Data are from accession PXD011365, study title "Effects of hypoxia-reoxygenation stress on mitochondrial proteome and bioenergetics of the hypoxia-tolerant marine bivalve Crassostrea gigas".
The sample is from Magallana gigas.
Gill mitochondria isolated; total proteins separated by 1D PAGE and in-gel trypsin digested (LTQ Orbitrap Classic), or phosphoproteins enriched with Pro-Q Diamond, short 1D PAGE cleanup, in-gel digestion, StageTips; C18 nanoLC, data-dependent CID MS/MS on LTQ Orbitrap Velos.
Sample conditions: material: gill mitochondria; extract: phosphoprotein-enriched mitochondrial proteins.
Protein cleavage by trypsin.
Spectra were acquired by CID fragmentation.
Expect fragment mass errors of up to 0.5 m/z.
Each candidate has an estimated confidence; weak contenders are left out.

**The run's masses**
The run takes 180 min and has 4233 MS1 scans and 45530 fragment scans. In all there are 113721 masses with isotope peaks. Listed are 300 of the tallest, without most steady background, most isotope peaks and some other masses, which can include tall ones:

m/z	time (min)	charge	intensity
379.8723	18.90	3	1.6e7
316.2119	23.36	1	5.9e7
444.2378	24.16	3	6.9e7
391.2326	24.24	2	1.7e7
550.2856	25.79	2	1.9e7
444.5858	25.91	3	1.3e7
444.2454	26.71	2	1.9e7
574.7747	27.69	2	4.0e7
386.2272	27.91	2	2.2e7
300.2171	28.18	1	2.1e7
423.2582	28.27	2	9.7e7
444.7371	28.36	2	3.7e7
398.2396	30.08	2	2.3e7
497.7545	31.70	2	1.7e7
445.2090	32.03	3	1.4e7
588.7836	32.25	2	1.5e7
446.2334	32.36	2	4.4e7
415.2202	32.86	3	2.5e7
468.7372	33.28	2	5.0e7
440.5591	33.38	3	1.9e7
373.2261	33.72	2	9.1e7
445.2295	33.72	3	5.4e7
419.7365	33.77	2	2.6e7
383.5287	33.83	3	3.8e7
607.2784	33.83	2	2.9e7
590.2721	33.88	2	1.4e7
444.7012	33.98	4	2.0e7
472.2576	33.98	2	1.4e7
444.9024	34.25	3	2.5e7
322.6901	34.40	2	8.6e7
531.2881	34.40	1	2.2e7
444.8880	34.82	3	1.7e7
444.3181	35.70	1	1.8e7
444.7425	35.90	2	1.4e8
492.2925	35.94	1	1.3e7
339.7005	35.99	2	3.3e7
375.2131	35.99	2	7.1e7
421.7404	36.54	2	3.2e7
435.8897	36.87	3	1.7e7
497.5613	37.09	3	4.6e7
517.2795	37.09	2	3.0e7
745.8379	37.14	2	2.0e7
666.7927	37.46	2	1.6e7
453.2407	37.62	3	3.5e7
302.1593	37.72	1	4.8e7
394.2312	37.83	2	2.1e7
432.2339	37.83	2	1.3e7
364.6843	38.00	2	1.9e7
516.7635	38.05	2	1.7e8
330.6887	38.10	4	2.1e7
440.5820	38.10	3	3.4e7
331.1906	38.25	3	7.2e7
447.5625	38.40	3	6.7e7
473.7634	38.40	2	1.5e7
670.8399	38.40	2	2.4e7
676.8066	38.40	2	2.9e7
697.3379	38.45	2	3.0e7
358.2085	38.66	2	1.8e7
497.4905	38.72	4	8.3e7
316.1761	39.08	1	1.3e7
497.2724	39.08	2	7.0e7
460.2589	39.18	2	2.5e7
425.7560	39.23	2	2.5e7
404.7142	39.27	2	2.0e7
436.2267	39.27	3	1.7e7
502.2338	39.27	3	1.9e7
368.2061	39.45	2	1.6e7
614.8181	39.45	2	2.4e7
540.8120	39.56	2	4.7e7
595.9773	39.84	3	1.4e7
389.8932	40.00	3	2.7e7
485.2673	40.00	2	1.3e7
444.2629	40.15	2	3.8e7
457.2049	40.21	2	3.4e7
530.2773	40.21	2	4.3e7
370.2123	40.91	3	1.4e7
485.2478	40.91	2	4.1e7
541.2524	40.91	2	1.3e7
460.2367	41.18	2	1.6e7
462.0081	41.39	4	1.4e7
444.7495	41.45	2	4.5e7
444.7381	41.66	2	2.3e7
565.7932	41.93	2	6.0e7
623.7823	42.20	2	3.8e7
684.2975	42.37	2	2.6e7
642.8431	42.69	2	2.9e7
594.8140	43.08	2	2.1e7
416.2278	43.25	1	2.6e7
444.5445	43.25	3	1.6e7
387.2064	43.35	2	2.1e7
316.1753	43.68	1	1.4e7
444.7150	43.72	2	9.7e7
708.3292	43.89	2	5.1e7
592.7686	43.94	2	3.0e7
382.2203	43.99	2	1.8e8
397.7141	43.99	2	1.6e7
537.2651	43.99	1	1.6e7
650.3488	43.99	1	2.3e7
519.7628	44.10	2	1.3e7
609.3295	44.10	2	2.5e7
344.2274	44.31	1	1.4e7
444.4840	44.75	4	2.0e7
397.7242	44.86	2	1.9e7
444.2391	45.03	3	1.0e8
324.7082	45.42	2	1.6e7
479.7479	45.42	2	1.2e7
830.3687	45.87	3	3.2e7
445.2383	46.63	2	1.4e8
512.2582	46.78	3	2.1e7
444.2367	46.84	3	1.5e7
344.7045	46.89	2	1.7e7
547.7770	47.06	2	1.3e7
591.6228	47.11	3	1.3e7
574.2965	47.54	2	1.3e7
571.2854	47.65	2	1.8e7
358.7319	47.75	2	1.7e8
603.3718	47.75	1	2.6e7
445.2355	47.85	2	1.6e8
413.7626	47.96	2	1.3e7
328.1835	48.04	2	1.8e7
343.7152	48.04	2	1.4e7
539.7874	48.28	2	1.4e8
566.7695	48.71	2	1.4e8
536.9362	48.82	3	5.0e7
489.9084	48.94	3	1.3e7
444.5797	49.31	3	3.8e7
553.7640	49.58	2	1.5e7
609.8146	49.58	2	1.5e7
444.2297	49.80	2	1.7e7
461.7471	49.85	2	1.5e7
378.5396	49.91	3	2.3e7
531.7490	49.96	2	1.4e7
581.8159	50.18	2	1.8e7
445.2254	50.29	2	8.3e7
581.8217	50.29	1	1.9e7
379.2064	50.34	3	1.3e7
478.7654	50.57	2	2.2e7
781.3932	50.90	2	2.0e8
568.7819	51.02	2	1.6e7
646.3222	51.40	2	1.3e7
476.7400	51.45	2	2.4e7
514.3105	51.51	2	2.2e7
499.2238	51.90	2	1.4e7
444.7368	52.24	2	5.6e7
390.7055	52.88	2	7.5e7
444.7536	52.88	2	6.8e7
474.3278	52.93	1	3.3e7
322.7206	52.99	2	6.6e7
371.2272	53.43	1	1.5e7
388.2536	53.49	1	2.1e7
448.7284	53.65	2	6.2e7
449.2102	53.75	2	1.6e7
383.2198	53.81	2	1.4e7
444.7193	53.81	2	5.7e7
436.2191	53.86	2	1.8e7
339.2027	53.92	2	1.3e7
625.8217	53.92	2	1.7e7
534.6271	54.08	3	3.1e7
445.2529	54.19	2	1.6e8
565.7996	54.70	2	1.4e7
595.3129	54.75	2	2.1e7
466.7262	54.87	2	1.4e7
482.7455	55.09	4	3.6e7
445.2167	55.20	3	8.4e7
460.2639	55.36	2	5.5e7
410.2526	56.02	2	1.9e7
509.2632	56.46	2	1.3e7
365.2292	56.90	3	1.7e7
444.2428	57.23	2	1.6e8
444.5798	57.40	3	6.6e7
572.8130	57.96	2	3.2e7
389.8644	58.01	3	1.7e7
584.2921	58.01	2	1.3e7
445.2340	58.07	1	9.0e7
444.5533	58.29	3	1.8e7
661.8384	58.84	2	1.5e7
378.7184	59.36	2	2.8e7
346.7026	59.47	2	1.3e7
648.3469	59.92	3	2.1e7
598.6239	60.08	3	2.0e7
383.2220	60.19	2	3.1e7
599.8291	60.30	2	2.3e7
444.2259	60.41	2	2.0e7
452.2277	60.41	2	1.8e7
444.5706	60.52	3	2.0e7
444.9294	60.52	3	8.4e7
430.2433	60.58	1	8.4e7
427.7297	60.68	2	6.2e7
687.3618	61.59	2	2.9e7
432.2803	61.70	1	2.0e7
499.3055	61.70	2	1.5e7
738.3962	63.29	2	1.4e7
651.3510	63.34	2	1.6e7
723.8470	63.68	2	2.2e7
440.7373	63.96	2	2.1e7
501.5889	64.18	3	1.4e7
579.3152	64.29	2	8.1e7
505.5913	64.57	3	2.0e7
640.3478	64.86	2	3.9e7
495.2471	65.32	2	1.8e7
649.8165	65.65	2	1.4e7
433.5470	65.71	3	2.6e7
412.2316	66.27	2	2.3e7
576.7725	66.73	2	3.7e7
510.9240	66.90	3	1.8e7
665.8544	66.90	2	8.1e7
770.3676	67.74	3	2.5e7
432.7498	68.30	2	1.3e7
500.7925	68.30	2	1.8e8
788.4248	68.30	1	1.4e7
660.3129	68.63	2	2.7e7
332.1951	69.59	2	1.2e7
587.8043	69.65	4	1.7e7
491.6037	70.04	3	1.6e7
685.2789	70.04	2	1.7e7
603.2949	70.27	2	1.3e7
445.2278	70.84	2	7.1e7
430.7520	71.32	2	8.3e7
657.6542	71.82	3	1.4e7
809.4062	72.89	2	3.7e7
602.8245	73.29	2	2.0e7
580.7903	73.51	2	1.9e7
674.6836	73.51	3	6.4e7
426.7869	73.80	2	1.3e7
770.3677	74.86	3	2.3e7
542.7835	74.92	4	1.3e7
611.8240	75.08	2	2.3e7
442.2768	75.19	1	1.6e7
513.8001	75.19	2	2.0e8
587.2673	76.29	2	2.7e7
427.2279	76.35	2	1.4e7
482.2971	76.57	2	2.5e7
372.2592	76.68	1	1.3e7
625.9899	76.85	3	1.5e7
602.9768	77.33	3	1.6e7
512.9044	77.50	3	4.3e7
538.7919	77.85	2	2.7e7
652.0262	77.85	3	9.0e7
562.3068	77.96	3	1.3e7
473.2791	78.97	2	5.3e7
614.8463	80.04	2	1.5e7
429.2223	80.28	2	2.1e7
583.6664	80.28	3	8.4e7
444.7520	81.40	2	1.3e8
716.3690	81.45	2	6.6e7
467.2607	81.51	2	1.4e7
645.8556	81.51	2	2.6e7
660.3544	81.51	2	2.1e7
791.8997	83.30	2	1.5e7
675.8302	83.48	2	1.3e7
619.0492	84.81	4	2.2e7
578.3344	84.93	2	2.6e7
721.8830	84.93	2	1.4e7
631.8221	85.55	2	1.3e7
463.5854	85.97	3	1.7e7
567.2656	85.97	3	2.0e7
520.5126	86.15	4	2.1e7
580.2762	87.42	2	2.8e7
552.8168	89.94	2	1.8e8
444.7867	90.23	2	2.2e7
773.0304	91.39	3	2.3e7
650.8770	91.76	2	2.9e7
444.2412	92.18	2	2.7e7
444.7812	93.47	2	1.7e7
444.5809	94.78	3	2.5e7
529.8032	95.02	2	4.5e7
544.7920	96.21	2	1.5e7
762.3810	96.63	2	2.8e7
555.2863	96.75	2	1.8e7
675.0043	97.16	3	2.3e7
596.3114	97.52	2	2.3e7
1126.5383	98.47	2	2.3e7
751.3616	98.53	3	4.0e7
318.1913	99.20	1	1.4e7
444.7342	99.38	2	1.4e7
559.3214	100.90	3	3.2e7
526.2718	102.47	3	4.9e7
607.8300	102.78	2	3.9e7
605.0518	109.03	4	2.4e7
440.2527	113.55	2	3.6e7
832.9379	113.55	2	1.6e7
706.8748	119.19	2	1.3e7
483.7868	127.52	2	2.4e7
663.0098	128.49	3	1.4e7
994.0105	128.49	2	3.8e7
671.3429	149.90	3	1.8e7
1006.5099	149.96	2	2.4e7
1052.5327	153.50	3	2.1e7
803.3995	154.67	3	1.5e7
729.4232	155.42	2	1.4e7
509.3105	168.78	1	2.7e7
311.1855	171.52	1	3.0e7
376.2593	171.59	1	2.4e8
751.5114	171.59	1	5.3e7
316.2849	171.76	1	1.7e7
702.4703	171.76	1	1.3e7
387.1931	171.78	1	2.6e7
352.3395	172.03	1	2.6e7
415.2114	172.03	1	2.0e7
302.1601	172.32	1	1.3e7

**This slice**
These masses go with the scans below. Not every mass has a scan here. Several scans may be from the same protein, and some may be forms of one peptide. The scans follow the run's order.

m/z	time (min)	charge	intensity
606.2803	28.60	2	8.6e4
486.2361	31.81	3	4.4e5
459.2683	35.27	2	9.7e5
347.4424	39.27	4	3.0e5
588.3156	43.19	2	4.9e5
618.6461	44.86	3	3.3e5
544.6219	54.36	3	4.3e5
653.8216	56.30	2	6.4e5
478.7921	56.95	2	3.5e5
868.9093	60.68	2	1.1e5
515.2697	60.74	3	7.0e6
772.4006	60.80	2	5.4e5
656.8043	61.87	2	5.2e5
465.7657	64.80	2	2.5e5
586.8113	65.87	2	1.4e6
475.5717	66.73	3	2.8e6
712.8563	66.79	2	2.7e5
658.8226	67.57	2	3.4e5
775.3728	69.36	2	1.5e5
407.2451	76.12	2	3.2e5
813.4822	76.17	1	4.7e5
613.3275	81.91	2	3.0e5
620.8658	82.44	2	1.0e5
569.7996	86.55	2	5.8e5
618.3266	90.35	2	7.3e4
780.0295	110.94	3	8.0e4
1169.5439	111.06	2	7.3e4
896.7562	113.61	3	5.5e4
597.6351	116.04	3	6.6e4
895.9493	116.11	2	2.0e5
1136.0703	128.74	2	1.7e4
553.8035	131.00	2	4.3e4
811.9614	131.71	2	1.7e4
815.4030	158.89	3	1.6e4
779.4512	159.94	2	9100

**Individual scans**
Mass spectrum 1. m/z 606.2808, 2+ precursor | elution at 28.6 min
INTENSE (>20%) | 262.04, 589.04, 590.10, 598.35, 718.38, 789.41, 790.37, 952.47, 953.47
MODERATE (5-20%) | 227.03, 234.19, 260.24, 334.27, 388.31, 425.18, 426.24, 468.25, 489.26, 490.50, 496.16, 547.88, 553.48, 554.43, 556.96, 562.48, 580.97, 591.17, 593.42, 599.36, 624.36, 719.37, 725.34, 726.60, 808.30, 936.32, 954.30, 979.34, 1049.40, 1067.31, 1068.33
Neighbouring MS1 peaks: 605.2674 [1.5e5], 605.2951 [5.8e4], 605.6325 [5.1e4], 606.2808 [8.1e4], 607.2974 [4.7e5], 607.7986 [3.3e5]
Plausible peptides: unidentified

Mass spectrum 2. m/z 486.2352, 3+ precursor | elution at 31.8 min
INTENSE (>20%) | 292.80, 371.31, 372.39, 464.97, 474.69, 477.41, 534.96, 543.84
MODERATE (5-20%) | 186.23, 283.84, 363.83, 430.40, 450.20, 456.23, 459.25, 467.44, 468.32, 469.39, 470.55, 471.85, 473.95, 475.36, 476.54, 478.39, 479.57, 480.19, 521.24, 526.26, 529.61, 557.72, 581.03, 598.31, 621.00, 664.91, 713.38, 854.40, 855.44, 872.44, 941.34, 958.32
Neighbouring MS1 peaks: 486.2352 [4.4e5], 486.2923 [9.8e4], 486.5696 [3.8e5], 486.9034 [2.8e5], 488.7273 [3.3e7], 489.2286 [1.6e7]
Plausible peptides:
#1 KYGM[+15.9949]TM[+15.9949]DNLPVR (90%)
Source protein: Uncharacterized protein (CGI_10005411, K1R4R5, Magallana gigas)
Fragment assignments: 186.23 y3^2; 363.83 b6-H2O^2; 371.31 y3; 372.39 y3 isotope; 430.40 b7^2; 468.32 a4; 480.19 prec-H2O^3; 534.96 b9-H2O^2; 543.84 b9^2; 598.31 y5; 664.91 y11^2; 713.38 y6

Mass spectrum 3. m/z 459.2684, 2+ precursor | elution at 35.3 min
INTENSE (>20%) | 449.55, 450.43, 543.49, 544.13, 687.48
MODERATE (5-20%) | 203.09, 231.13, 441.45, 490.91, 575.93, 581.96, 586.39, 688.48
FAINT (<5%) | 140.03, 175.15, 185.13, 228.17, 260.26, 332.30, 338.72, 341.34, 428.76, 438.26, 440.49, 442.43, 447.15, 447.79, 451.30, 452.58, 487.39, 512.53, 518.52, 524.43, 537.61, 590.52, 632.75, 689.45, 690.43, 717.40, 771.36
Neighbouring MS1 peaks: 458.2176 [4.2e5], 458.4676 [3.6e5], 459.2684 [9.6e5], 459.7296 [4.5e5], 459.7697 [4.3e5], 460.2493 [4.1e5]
Plausible peptides:
#1 TETVQVLK (95%)
Source protein: Small ribosomal subunit protein bS6m (A0A8W8J3G7, Magallana gigas)
Fragment assignments: 203.09 a2; 231.13 b2; 260.26 y2; 332.30 b3; 341.34 y3-H2O; 450.43 prec-H2O^2; 487.39 y4; 586.39 y5; 687.48 y6; 688.48 y6 isotope; 771.36 b7

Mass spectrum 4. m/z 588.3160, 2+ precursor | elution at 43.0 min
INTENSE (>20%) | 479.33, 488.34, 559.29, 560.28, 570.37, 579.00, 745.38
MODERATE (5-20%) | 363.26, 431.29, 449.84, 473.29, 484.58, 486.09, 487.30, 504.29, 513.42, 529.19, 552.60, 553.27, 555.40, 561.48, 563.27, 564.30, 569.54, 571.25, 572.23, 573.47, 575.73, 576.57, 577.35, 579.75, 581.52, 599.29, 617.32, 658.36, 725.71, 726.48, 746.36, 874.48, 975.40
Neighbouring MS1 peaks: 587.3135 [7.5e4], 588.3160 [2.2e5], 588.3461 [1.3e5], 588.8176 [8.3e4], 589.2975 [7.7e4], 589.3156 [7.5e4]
Plausible peptides:
#1 LSTESVPSTVR (99%)
Source protein: Integrin alpha-2 domain-containing protein (A0A8W8M7M5, Magallana gigas)
Fragment assignments: 431.29 b4; 479.33 y9-H2O^2; 488.34 y9^2; 559.29 y5; 560.28 y5 isotope; 579.00 prec-H2O^2; 599.29 b6-H2O; 617.32 b6; 658.36 y6; 745.38 y7; 746.36 y7 isotope; 975.40 y9

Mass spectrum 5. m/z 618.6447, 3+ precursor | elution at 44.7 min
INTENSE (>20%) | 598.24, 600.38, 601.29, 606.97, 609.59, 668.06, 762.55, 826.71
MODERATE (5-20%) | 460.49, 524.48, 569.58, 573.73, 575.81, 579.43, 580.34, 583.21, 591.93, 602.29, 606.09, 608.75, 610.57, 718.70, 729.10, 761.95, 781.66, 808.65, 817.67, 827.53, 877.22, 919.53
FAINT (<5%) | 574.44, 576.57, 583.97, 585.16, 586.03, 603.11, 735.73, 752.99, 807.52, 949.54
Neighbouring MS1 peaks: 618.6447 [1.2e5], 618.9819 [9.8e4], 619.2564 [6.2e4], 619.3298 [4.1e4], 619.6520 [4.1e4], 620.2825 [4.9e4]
Plausible peptides:
#1 TTESTSTVKPSGVFEQR (99%)
Source protein: Integrin alpha-2 domain-containing protein (A0A8W8M7M5, Magallana gigas)
Fragment assignments: 460.49 y8^2; 524.48 y9^2; 579.43 y4; 668.06 y12^2; 718.70 y13^2; 761.95 y14^2; 807.52 b8; 826.71 y15^2; 877.22 y16^2; 919.53 y8

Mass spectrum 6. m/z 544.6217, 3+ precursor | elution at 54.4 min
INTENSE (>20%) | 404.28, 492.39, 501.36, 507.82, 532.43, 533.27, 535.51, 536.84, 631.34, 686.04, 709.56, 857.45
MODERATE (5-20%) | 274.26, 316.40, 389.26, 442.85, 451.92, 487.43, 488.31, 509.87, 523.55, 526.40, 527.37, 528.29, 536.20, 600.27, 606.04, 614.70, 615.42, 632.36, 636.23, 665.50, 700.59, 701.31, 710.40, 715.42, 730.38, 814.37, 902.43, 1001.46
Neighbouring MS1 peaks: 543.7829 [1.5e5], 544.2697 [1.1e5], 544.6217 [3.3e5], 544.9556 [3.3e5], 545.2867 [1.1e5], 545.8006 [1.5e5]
Plausible peptides:
#1 TLTSHFSQVVQTQR (99%)
Source protein: Arfaptin-1 (CGI_10015712, K1QZB0, Magallana gigas)
Fragment assignments: 316.40 y5^2 or b3; 404.28 y3; 442.85 b8-H2O^2; 451.92 b8^2; 492.39 b9-H2O^2; 501.36 b9^2; 532.43 y4; 533.27 y4 isotope; 606.04 b11-H2O^2; 631.34 y5; 632.36 y5 isotope; 665.50 b12^2; 700.59 y12-H2O^2; 709.56 y12^2; 730.38 y6; 902.43 b8; 1001.46 b9

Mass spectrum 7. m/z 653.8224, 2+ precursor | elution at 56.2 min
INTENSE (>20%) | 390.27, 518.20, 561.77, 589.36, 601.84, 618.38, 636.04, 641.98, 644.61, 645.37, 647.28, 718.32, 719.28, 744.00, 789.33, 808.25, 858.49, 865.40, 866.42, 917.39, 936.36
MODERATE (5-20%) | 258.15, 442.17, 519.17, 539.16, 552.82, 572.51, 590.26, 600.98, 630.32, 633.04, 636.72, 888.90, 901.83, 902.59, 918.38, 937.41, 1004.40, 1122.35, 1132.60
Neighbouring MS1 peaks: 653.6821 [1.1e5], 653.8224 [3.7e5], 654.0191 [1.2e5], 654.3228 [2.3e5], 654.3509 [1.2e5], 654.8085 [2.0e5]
Plausible peptides:
#1 ALGEAFAEQSQR (99%)
Source protein: Arfaptin-1 (CGI_10015712, K1QZB0, Magallana gigas)
Fragment assignments: 390.27 y3; 442.17 b5; 518.20 y4; 519.17 y4 isotope; 552.82 y10-H2O^2; 561.77 y10^2; 589.36 b6; 590.26 b6 isotope; 618.38 y11^2; 630.32 y5-NH3; 644.61 prec-H2O^2; 647.28 y5; 718.32 y6; 719.28 y6 isotope; 789.33 b8; 865.40 y7; 866.42 y7 isotope; 917.39 b9; 936.36 y8; 937.41 y8 isotope; 1004.40 b10; 1122.35 y10; 1132.60 b11

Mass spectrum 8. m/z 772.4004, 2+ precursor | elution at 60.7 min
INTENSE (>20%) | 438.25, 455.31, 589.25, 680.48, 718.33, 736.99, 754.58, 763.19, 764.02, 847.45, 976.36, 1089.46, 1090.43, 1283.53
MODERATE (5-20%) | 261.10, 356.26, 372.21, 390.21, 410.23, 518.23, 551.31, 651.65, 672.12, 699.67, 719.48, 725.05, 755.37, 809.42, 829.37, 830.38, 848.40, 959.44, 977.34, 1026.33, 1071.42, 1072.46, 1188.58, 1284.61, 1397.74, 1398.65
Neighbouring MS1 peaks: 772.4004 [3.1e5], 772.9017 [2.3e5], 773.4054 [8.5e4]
Plausible peptides:
#1 ALGNVLEEEAKENK (99%)
Source protein: UspA domain-containing protein (A0A8W8LZL7, Magallana gigas)
Fragment assignments: 261.10 y2; 356.26 b4; 372.21 y3-H2O; 390.21 y3; 438.25 b5-NH3; 455.31 b5; 518.23 y4; 551.31 b6-NH3; 589.25 y5; 680.48 y12^2; 718.33 y6; 719.48 y6 isotope; 736.99 y13^2; 763.19 prec-H2O^2; 809.42 b8-NH3; 829.37 y7-H2O; 847.45 y7; 848.40 y7 isotope; 959.44 y8-NH3; 976.36 y8; 977.34 y8 isotope; 1026.33 b10; 1071.42 y9-H2O; 1072.46 y9-NH3; 1089.46 y9; 1090.43 y9 isotope; 1188.58 y10; 1283.53 b12; 1397.74 b13; 1398.65 b13 isotope

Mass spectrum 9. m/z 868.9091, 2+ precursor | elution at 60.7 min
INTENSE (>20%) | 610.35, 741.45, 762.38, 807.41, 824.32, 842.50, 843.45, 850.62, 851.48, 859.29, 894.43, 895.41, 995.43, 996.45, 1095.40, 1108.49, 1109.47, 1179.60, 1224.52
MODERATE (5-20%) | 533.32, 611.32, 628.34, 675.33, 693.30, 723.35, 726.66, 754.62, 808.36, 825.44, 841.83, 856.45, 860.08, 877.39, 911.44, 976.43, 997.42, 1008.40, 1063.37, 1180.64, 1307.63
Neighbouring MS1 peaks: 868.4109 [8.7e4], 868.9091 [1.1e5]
Plausible peptides:
#1 EVAEQALTSNC[+57.0215]GTDLK via the M+1 peak (98%)
Source protein: Large ribosomal subunit protein mL46 (A0A8W8LRQ0, Magallana gigas)
Fragment assignments: 533.32 y5; 610.35 b6-H2O; 628.34 b6; 675.33 y6-H2O; 693.30 y6; 723.35 b7-H2O; 741.45 b7; 754.62 y14^2; 807.41 y7; 808.36 y7 isotope; 842.50 b8; 859.29 prec-H2O^2; 877.39 y8-NH3; 894.43 y8; 895.41 y8 isotope; 911.44 b9-H2O; 995.43 y9; 996.45 y9 isotope; 1108.49 y10; 1109.47 y10 isotope; 1179.60 y11; 1180.64 y11 isotope; 1307.63 y12

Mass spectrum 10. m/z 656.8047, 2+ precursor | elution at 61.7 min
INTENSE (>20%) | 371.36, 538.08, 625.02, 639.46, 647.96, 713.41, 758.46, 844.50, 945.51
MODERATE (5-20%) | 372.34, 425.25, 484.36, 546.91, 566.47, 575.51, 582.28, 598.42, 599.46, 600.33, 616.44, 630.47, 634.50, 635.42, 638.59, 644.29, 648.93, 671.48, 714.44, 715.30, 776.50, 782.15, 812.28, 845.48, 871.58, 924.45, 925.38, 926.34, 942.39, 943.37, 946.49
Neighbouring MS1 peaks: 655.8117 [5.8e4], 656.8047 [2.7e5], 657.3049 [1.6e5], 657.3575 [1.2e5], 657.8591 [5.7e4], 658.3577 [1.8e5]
Relative to scan 2, this peptide measures about 144.09 Da lighter. Shared peaks include scan 2's y3, y5 and y6.
Plausible peptides:
#1 YGM[+15.9949]TMDNLPVR (99%)
Source protein: Uncharacterized protein (CGI_10005411, K1R4R5, Magallana gigas)
Fragment assignments: 371.36 y3; 372.34 y3 isotope; 484.36 y4; 546.91 y9^2; 575.51 y10^2; 582.28 b5-H2O; 598.42 y5; 599.46 y5 isotope; 647.96 prec-H2O^2; 713.41 y6; 714.44 y6 isotope; 715.30 b6; 812.28 b7-NH3; 844.50 y7; 845.48 y7 isotope; 924.45 b8-H2O; 925.38 b8-NH3; 926.34 b8-NH3 isotope; 942.39 b8; 943.37 b8 isotope; 945.51 y8; 946.49 y8 isotope

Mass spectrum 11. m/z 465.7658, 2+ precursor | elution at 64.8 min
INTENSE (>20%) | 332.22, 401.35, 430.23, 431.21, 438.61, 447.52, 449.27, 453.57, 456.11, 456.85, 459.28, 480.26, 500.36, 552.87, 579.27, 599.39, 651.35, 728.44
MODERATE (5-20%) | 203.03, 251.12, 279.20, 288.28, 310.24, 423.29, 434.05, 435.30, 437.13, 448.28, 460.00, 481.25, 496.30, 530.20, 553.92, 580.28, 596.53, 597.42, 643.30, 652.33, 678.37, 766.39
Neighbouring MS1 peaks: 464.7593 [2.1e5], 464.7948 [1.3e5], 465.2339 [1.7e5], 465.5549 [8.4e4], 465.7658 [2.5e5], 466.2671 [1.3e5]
Plausible peptides:
#1 SDEVVLLR (99%)
Source protein: Integrin alpha-2 domain-containing protein (A0A8W8M7M5, Magallana gigas)
Fragment assignments: 203.03 b2; 288.28 y2; 332.22 b3; 401.35 y3; 431.21 b4; 456.85 prec-H2O^2; 500.36 y4; 530.20 b5; 599.39 y5; 643.30 b6; 728.44 y6

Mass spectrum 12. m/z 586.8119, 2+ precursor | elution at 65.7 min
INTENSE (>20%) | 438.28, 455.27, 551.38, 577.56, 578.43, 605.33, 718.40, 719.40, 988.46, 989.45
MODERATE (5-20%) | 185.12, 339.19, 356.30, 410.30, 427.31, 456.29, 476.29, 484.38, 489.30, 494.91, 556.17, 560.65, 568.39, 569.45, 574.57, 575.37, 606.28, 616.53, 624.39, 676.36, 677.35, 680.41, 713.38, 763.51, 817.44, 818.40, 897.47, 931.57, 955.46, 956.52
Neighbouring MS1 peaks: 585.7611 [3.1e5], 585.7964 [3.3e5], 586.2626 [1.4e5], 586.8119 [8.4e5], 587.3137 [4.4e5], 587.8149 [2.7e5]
Relative to scan 8, the neutral mass is about 371.18 Da lighter. Recurring here: that scan's b4 and b5. Moved by the same mass, divided by the ion's charge: that scan's y7 to 476.29 (y4 here), y8 to 605.33 (y5 here), y9 to 718.40 (y6 here), y10 to 817.44 (y7 here), y12^2 to 494.91 (y9^2 here).
Plausible peptides:
#1 ALGNVLEEEAK (99%)
Source protein: UspA domain-containing protein (A0A8W8LZL7, Magallana gigas)
Fragment assignments: 185.12 b2; 339.19 b4-NH3; 356.30 b4; 427.31 a5; 438.28 b5-NH3; 455.27 b5; 456.29 b5 isotope; 476.29 y4; 494.91 y9^2; 551.38 b6-NH3 or y10^2; 568.39 b6; 577.56 prec-H2O^2; 605.33 y5; 606.28 y5 isotope; 680.41 b7-NH3; 718.40 y6; 719.40 y6 isotope; 817.44 y7; 818.40 y7 isotope; 931.57 y8; 955.46 b9; 956.52 b9 isotope; 988.46 y9; 989.45 y9 isotope

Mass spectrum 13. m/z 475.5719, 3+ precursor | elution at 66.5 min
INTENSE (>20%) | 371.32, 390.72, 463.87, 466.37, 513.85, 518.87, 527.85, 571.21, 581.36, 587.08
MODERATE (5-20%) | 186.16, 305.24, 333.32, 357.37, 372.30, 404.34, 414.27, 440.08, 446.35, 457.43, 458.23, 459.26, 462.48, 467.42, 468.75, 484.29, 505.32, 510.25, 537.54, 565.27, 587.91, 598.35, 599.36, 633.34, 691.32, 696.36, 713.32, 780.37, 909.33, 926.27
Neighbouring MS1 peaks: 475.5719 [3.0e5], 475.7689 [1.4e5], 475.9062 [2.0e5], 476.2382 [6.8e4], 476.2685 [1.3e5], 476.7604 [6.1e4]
Relative to scan 2, this peptide measures about 31.99 Da lighter. Shared peaks include scan 2's y3, y3^2, y5 and y6. Shifted by that mass, divided by the ion's charge: that scan's b9^2 to 527.85.
Plausible peptides:
#1 KYGMTMDNLPVR (90%)
Source protein: Uncharacterized protein (CGI_10005411, K1R4R5, Magallana gigas)
Fragment assignments: 186.16 y3^2; 371.32 y3; 372.30 y3 isotope; 466.37 y4-H2O; 467.42 y4-H2O isotope; 484.29 y4; 518.87 b9-H2O^2; 527.85 b9^2; 581.36 b5 or y5-NH3; 598.35 y5; 599.36 y5 isotope; 696.36 y6-NH3; 713.32 y6

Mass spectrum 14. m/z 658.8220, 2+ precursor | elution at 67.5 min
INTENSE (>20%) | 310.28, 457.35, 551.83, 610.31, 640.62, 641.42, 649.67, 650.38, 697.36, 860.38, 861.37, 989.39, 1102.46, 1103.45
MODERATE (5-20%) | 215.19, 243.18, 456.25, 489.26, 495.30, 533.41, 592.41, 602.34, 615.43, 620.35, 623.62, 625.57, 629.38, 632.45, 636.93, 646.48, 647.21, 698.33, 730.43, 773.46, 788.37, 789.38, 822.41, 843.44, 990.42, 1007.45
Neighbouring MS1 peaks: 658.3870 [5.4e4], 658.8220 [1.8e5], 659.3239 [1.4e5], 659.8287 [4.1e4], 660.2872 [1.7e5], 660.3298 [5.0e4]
Plausible peptides:
#1 LTLEYSDGQYK (99%)
Source protein: Nicotinamide phosphoribosyltransferase (CGI_10023358, K1PPJ6, Magallana gigas)
Fragment assignments: 215.19 b2; 310.28 b3-H2O or y2; 457.35 b4; 495.30 y4; 551.83 y9^2; 602.34 b5-H2O or y10^2; 610.31 y5; 620.35 b5; 649.67 prec-H2O^2; 697.36 y6; 698.33 y6 isotope; 822.41 b7; 843.44 y7-NH3; 860.38 y7; 861.37 y7 isotope; 989.39 y8; 1007.45 b9; 1102.46 y9; 1103.45 y9 isotope

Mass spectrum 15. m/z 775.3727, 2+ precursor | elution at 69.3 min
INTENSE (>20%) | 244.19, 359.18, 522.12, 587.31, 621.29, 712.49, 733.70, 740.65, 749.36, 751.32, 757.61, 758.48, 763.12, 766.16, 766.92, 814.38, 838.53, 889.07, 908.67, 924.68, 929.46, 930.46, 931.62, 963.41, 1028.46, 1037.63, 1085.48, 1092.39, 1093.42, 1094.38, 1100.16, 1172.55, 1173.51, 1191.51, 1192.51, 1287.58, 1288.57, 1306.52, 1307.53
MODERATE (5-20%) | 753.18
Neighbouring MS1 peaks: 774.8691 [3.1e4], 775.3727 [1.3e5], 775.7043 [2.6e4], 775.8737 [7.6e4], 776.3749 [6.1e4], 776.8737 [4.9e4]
Plausible peptides:
#1 YVDSGVDNIEVDPK (99%)
Source protein: Arylesterase (A0A8W8JPQ7, Magallana gigas)
Fragment assignments: 244.19 y2; 359.18 y3; 522.12 b5; 587.31 y5; 621.29 b6; 766.16 prec-H2O^2; 814.38 y7; 929.46 y8; 930.46 y8 isotope; 963.41 b9; 1028.46 y9; 1085.48 y10; 1092.39 b10; 1172.55 y11; 1191.51 b11; 1192.51 b11 isotope; 1287.58 y12; 1288.57 y12 isotope; 1306.52 b12; 1307.53 b12 isotope

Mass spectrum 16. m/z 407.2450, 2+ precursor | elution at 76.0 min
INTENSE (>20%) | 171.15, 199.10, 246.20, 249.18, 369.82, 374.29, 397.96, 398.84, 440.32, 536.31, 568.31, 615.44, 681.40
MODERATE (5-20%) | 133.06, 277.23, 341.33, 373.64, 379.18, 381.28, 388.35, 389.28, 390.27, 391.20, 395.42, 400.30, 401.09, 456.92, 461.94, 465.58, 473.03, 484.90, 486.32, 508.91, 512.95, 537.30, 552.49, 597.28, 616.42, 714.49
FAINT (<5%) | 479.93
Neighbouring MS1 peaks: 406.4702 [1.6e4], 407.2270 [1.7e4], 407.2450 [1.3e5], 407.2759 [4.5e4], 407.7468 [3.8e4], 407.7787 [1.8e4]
Plausible peptides:
#1 IINVQIGG (98%)
Source protein: Sodium/calcium exchanger 3 (CGI_10016450, K1RGC9, Magallana gigas)
Fragment assignments: 133.06 y2; 199.10 a2; 246.20 y3; 341.33 b3; 374.29 y4; 397.96 prec-H2O^2; 440.32 b4; 568.31 b5; 681.40 b6

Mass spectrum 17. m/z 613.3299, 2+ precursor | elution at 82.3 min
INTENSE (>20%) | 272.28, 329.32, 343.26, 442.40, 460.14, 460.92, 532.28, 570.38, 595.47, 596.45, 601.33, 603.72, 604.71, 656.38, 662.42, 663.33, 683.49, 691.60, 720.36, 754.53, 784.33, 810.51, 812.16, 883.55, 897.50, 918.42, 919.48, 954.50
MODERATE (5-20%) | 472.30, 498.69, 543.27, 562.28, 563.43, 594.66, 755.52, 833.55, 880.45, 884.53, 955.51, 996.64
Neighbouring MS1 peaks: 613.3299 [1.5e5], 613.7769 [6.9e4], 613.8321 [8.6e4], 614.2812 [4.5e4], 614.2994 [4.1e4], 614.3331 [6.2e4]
Plausible peptides:
#1 NDIEALQLGPR (99%)
Source protein: Arfaptin-1 (CGI_10015712, K1QZB0, Magallana gigas)
Fragment assignments: 272.28 y2; 329.32 y3; 343.26 b3; 442.40 y4; 472.30 b4; 543.27 b5; 570.38 y5; 604.71 prec-H2O^2; 656.38 b6; 683.49 y6; 754.53 y7; 755.52 y7 isotope; 784.33 b7; 880.45 b8-NH3; 883.55 y8; 884.53 y8 isotope; 897.50 b8; 954.50 b9; 955.51 b9 isotope; 996.64 y9

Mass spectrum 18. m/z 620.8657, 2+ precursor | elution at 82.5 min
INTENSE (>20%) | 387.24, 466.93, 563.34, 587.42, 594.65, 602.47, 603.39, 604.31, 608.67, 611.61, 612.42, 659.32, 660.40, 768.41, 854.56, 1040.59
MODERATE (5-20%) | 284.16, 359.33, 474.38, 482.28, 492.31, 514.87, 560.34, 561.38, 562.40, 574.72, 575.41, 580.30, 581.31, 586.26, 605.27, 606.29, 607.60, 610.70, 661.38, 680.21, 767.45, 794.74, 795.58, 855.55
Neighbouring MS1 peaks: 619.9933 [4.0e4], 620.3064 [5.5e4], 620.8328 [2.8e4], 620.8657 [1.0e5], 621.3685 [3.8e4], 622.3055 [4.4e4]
Plausible peptides:
#1 VTDAPAVLLVSR (90%)
Source protein: SEFIR domain-containing protein (A0A8W8LUF0, Magallana gigas)
Fragment assignments: 387.24 b4; 474.38 y4; 587.42 y5; 611.61 prec-H2O^2; 767.45 b8; 854.56 y8; 855.55 y8 isotope; 1040.59 y10

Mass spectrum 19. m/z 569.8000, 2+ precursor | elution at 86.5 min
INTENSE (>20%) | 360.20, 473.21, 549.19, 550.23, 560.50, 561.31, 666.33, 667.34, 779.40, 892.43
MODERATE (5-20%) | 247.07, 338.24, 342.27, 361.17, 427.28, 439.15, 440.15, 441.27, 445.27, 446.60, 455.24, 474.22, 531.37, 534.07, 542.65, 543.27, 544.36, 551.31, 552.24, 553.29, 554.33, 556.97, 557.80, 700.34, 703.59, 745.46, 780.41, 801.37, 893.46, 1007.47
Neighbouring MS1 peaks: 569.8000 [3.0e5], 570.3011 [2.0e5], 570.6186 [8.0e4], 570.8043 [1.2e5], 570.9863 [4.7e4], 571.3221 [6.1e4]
Plausible peptides:
#1 MDLLVQTYR (99%)
Source protein: Plancitoxin-1 (A0A8W8LCQ8, Magallana gigas)
Fragment assignments: 247.07 b2; 338.24 y2; 342.27 b3-H2O; 360.20 b3; 361.17 b3 isotope; 439.15 y3; 440.15 y3 isotope; 455.24 b4-H2O; 473.21 b4; 474.22 b4 isotope; 554.33 b5-H2O; 560.50 prec-H2O^2; 666.33 y5; 667.34 y5 isotope; 700.34 b6; 779.40 y6; 780.41 y6 isotope; 801.37 b7; 892.43 y7; 893.46 y7 isotope; 1007.47 y8

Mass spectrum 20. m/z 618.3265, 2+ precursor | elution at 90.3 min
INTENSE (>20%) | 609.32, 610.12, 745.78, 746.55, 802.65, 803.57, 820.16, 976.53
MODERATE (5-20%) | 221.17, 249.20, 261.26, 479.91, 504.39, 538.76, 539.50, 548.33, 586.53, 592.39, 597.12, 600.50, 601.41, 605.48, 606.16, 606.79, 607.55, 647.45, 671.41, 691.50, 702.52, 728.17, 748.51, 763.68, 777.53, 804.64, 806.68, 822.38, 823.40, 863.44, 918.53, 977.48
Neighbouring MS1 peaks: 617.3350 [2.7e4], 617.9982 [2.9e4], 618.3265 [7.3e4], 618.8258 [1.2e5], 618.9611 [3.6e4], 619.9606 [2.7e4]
Plausible peptides: none found

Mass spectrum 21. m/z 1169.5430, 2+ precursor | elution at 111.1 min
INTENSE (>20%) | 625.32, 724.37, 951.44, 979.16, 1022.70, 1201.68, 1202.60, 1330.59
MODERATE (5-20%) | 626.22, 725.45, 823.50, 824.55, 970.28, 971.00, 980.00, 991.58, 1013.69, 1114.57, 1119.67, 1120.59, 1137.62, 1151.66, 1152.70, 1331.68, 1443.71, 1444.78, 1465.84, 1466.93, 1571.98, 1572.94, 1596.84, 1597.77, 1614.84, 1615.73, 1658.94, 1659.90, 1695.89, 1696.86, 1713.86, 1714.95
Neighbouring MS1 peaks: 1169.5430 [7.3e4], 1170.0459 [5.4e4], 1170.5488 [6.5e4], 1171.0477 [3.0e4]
Plausible peptides:
#1 FFSPSNSQLESYQVVGNC[+57.0215]FK (99%)
Source protein: Integrin alpha-2 domain-containing protein (A0A8W8M7M5, Magallana gigas)
Fragment assignments: 625.32 y5; 626.22 y5 isotope; 724.37 y6; 725.45 y6 isotope; 823.50 y7; 824.55 y7 isotope; 951.44 y8; 979.16 y17^2; 991.58 b9-NH3; 1013.69 y18-H2O^2; 1022.70 y18^2; 1114.57 y9; 1119.67 b10-H2O; 1120.59 b10-NH3; 1137.62 b10; 1201.68 y10; 1202.60 y10 isotope; 1330.59 y11; 1331.68 y11 isotope; 1443.71 y12; 1444.78 y12 isotope; 1571.98 y13; 1596.84 b14-H2O; 1597.77 b14-NH3; 1614.84 b14; 1615.73 b14 isotope; 1658.94 y14; 1659.90 y14 isotope; 1695.89 b15-H2O; 1713.86 b15; 1714.95 b15 isotope

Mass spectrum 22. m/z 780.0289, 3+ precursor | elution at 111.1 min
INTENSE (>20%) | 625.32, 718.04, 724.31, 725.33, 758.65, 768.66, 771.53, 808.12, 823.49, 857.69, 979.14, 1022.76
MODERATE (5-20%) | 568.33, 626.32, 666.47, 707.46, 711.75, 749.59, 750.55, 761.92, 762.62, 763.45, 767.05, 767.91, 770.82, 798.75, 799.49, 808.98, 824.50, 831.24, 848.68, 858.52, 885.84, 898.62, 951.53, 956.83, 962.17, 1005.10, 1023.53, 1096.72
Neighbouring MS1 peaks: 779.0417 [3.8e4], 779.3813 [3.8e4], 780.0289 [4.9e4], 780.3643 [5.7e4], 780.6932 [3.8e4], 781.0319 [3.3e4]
Same neutral mass as scan 21, in a different charge state and at about the same time. Shared peaks include scan 21's y5, y6, y7, y8, y17^2 and y18^2.
Plausible peptides:
#1 FFSPSNSQLESYQVVGNC[+57.0215]FK (90%)
Source protein: Integrin alpha-2 domain-containing protein (A0A8W8M7M5, Magallana gigas)
Fragment assignments: 568.33 y4; 625.32 y5; 626.32 y5 isotope; 724.31 y6; 725.33 y6 isotope; 758.65 b13^2; 808.12 b14^2; 823.49 y7; 824.50 y7 isotope; 857.69 b15^2; 951.53 y8; 979.14 y17^2; 1022.76 y18^2

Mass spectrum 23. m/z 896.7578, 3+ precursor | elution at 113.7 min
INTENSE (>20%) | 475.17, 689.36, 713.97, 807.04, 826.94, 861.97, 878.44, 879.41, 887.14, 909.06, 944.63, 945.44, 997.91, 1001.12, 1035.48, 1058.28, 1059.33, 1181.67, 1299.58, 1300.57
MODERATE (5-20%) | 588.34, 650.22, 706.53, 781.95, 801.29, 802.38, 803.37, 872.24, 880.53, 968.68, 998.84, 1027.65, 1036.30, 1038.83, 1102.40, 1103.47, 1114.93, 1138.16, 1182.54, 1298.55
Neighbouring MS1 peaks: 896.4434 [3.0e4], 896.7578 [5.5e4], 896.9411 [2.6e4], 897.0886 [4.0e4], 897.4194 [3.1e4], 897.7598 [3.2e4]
Plausible peptides:
#1 YYSC[+57.0215]NIAGFSVPAAEHSTITTWGR (90%)
Source protein: Nicotinamide phosphoribosyltransferase (CGI_10023358, K1PPJ6, Magallana gigas)
Fragment assignments: 713.97 y13^2; 801.29 b6; 807.04 y15^2 or b15-H2O^2; 872.24 b7; 909.06 y17^2; 944.63 y18^2; 1001.12 y19^2; 1058.28 y20^2; 1059.33 b9-NH3; 1138.16 y21^2; 1181.67 y22^2

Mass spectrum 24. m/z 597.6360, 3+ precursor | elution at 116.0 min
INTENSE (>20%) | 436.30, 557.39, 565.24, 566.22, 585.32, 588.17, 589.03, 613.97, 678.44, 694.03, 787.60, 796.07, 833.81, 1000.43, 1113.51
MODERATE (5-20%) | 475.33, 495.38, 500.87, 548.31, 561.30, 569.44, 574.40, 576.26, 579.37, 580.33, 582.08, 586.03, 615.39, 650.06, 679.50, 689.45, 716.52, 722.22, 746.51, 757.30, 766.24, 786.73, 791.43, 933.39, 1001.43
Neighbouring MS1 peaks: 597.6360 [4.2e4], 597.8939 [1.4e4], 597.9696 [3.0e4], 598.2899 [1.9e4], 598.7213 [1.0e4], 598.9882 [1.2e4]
Plausible peptides:
#1 HNLEAIIHGKQC[+57.0215]DGAK (90%)
Source protein: Polycystic kidney disease protein 1-like 2 (A0A8W8K8X8, Magallana gigas)
Fragment assignments: 500.87 y9^2; 557.39 y10^2 or b10^2; 565.24 b5; 566.22 b5 isotope; 613.97 y11^2; 678.44 b6 or y6; 787.60 b14^2; 791.43 b7; 1000.43 y9; 1001.43 y9 isotope; 1113.51 y10 or b10

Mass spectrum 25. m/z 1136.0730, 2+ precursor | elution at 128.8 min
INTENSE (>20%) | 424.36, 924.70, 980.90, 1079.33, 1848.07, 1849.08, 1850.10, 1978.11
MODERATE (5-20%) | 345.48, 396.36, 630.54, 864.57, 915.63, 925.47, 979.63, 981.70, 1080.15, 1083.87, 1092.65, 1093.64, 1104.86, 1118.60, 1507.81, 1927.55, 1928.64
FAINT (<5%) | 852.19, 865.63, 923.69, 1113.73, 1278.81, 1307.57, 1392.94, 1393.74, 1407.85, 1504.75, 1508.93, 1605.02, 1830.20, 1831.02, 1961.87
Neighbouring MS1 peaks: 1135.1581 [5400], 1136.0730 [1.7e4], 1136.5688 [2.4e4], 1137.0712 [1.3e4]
Plausible peptides:
#1 GGPVIPNEDNSVLDYAWVTPK (99%)
Source protein: Large ribosomal subunit protein mL46 (A0A8W8LRQ0, Magallana gigas)
Fragment assignments: 345.48 y3; 396.36 a5; 424.36 b5; 630.54 y5; 864.57 y7; 865.63 y7 isotope; 915.63 y16-H2O^2; 924.70 y16^2; 979.63 y8; 980.90 y17^2; 1079.33 y19^2; 1092.65 y9; 1278.81 y11; 1392.94 y12; 1407.85 b14; 1507.81 y13; 1508.93 y13 isotope; 1848.07 y16; 1849.08 y16 isotope

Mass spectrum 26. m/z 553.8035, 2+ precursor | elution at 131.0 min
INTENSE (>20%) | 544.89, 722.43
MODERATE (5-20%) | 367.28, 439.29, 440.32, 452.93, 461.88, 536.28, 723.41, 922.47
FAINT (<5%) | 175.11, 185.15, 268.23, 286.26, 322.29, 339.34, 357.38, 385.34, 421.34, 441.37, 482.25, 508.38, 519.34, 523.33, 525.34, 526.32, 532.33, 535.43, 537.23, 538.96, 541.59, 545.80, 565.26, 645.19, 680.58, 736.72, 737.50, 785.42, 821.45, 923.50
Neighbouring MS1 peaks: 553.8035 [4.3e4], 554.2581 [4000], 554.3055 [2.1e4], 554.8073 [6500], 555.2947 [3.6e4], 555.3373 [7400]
Plausible peptides:
#1 LATVWN[+0.9840]VFR (98%)
Source protein: Arylesterase (A0A8W8JPQ7, Magallana gigas)
Fragment assignments: 268.23 b3-H2O; 286.26 b3; 322.29 y2; 367.28 b4-H2O; 385.34 b4; 421.34 y3; 452.93 y7-H2O^2; 461.88 y7^2; 536.28 y4; 537.23 y4 isotope; 544.89 prec-H2O^2; 722.43 y5; 723.41 y5 isotope; 821.45 y6; 922.47 y7; 923.50 y7 isotope

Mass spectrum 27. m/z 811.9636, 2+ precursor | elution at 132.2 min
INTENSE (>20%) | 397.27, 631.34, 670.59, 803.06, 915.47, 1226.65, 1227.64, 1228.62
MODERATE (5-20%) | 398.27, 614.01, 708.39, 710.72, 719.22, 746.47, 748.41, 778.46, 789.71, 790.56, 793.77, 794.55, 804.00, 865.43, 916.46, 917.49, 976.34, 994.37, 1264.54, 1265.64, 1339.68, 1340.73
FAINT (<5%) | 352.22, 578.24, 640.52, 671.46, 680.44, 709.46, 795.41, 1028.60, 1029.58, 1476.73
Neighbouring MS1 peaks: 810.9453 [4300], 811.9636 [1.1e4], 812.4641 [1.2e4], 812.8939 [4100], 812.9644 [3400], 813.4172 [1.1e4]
Plausible peptides:
#1 WPIPTLPVTGSDLVK (99%)
Source protein: CCA tRNA nucleotidyltransferase 1, mitochondrial (A0A8W8ID97, Magallana gigas)
Fragment assignments: 397.27 b3; 398.27 b3 isotope; 578.24 b5-NH3; 614.01 y12^2; 670.59 y13^2; 680.44 a6; 708.39 b6; 709.46 b6 isotope; 803.06 prec-H2O^2; 915.47 y9; 916.46 y9 isotope; 1028.60 y10; 1226.65 y12; 1227.64 y12 isotope; 1264.54 b12; 1265.64 b12 isotope; 1339.68 y13; 1340.73 y13 isotope; 1476.73 b14

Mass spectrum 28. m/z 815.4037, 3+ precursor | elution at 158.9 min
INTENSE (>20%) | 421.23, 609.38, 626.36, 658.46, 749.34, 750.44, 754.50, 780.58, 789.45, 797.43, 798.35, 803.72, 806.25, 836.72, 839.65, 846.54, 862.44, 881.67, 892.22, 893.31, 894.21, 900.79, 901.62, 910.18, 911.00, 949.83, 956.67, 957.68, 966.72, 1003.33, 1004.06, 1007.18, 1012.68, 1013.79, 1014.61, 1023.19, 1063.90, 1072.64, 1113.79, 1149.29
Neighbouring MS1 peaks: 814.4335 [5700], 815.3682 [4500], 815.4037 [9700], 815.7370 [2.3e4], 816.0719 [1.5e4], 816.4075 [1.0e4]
Plausible peptides:
#1 NGEVLLGAMNFFTSTINTLC[+57.0215]NK (90%)
Source protein: Arfaptin-1 (CGI_10015712, K1QZB0, Magallana gigas)
Fragment assignments: 421.23 y3; 609.38 b6-NH3; 626.36 b6; 749.34 y6; 750.44 y6 isotope; 754.50 b8; 780.58 y13^2; 839.65 b16-H2O^2; 862.44 y7; 881.67 y15^2; 910.18 y16^2; 966.72 y17^2; 1012.68 b19^2; 1023.19 y18^2; 1072.64 y19^2

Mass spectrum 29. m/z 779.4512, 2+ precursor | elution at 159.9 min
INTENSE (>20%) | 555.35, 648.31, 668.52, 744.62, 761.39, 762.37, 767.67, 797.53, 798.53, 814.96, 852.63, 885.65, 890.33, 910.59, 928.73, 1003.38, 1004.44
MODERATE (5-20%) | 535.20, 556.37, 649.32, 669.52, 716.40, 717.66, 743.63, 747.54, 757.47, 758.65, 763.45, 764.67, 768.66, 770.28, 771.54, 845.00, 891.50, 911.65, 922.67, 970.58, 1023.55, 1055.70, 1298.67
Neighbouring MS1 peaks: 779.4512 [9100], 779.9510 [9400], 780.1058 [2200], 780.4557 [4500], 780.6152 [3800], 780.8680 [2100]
Plausible peptides:
#1 [-17.0265]-QFFELIEIPVVLK (99%)
Source protein: Integrin alpha-2 domain-containing protein (A0A8W8M7M5, Magallana gigas)
Fragment assignments: 535.20 b4; 555.35 y5; 556.37 y5 isotope; 648.31 b5; 649.32 b5 isotope; 668.52 y6; 669.52 y6 isotope; 761.39 b6; 770.28 prec-H2O^2; 797.53 y7; 798.53 y7 isotope; 890.33 b7; 891.50 b7 isotope; 910.59 y8; 911.65 y8 isotope; 1003.38 b8; 1004.44 b8 isotope; 1023.55 y9; 1298.67 b11

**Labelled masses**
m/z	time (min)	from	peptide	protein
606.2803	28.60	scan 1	unlabelled	-
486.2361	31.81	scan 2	KYGM[+15.9949]TM[+15.9949]DNLPVR	Uncharacterized protein (K1R4R5)
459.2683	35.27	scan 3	TETVQVLK	Small ribosomal subunit protein bS6m (A0A8W8J3G7)
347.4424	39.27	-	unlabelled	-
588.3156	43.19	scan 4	LSTESVPSTVR	Integrin alpha-2 domain-containing protein (A0A8W8M7M5)
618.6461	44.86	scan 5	TTESTSTVKPSGVFEQR	Integrin alpha-2 domain-containing protein (A0A8W8M7M5)
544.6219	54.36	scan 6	TLTSHFSQVVQTQR	Arfaptin-1 (K1QZB0)
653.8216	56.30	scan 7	ALGEAFAEQSQR	Arfaptin-1 (K1QZB0)
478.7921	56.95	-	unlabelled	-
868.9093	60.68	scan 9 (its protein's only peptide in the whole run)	EVAEQALTSNC[+57.0215]GTDLK via the M+1 peak	Large ribosomal subunit protein mL46 (A0A8W8LRQ0) (rests on one peptide)
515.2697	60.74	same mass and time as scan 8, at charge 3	ALGNVLEEEAKENK	UspA domain-containing protein (A0A8W8LZL7)
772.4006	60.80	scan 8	ALGNVLEEEAKENK	UspA domain-containing protein (A0A8W8LZL7)
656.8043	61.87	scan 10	YGM[+15.9949]TMDNLPVR	Uncharacterized protein (K1R4R5)
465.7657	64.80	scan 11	SDEVVLLR	Integrin alpha-2 domain-containing protein (A0A8W8M7M5)
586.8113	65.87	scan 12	ALGNVLEEEAK	UspA domain-containing protein (A0A8W8LZL7)
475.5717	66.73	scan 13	KYGMTMDNLPVR	Uncharacterized protein (K1R4R5)
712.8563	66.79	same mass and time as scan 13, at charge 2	KYGMTMDNLPVR	Uncharacterized protein (K1R4R5)
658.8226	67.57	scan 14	LTLEYSDGQYK	Nicotinamide phosphoribosyltransferase (K1PPJ6)
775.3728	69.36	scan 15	YVDSGVDNIEVDPK	Arylesterase (A0A8W8JPQ7)
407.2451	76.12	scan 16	IINVQIGG	Sodium/calcium exchanger 3 (K1RGC9)
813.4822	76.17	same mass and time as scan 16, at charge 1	IINVQIGG	Sodium/calcium exchanger 3 (K1RGC9)
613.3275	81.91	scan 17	NDIEALQLGPR	Arfaptin-1 (K1QZB0)
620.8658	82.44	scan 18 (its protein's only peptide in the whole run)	VTDAPAVLLVSR	SEFIR domain-containing protein (A0A8W8LUF0) (rests on one peptide)
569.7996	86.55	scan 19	MDLLVQTYR	Plancitoxin-1 (A0A8W8LCQ8)
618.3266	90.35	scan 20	unlabelled	-
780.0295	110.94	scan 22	FFSPSNSQLESYQVVGNC[+57.0215]FK	Integrin alpha-2 domain-containing protein (A0A8W8M7M5)
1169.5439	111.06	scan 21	FFSPSNSQLESYQVVGNC[+57.0215]FK	Integrin alpha-2 domain-containing protein (A0A8W8M7M5)
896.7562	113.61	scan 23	YYSC[+57.0215]NIAGFSVPAAEHSTITTWGR	Nicotinamide phosphoribosyltransferase (K1PPJ6)
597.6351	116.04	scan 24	HNLEAIIHGKQC[+57.0215]DGAK	Polycystic kidney disease protein 1-like 2 (A0A8W8K8X8)
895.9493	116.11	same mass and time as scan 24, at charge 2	HNLEAIIHGKQC[+57.0215]DGAK	Polycystic kidney disease protein 1-like 2 (A0A8W8K8X8)
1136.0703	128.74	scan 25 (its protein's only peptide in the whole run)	GGPVIPNEDNSVLDYAWVTPK	Large ribosomal subunit protein mL46 (A0A8W8LRQ0) (rests on one peptide)
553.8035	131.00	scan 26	LATVWN[+0.9840]VFR	Arylesterase (A0A8W8JPQ7)
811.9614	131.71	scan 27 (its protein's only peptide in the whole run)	WPIPTLPVTGSDLVK	CCA tRNA nucleotidyltransferase 1, mitochondrial (A0A8W8ID97) (rests on one peptide)
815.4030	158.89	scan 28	NGEVLLGAMNFFTSTINTLC[+57.0215]NK	Arfaptin-1 (K1QZB0)
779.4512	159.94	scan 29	[-17.0265]-QFFELIEIPVVLK	Integrin alpha-2 domain-containing protein (A0A8W8M7M5)

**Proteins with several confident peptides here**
- Scans 2, 10 and 13: 2 peptides of Uncharacterized protein (CGI_10005411, K1R4R5, Magallana gigas). These scans cover residues 35-46 of its 100 residues.
- Scans 4, 5, 11, 21, 22 and 29: 5 peptides of Integrin alpha-2 domain-containing protein (A0A8W8M7M5, Magallana gigas). These scans cover residues 98-114, 144-163, 469-476, 585-597 and 602-612 of its 1096 residues.
- Scans 6, 7, 17 and 28: 4 peptides of Arfaptin-1 (CGI_10015712, K1QZB0, Magallana gigas). These scans cover residues 736-761, 782-803 and 827-837 of its 927 residues.
- Scans 8 and 12: 2 peptides of UspA domain-containing protein (A0A8W8LZL7, Magallana gigas). These scans cover residues 59-72 of its 160 residues.
- Scans 9 and 25: 2 peptides of Large ribosomal subunit protein mL46 (A0A8W8LRQ0, Magallana gigas). These scans cover residues 195-210 and 250-270 of its 290 residues.
- Scans 14 and 23: 2 peptides of Nicotinamide phosphoribosyltransferase (CGI_10023358, K1PPJ6, Magallana gigas). These scans cover residues 218-241 and 414-424 of its 489 residues.
- Scans 15 and 26: 2 peptides of Arylesterase (A0A8W8JPQ7, Magallana gigas). These scans cover residues 892-900 and 1121-1134 of its 1221 residues.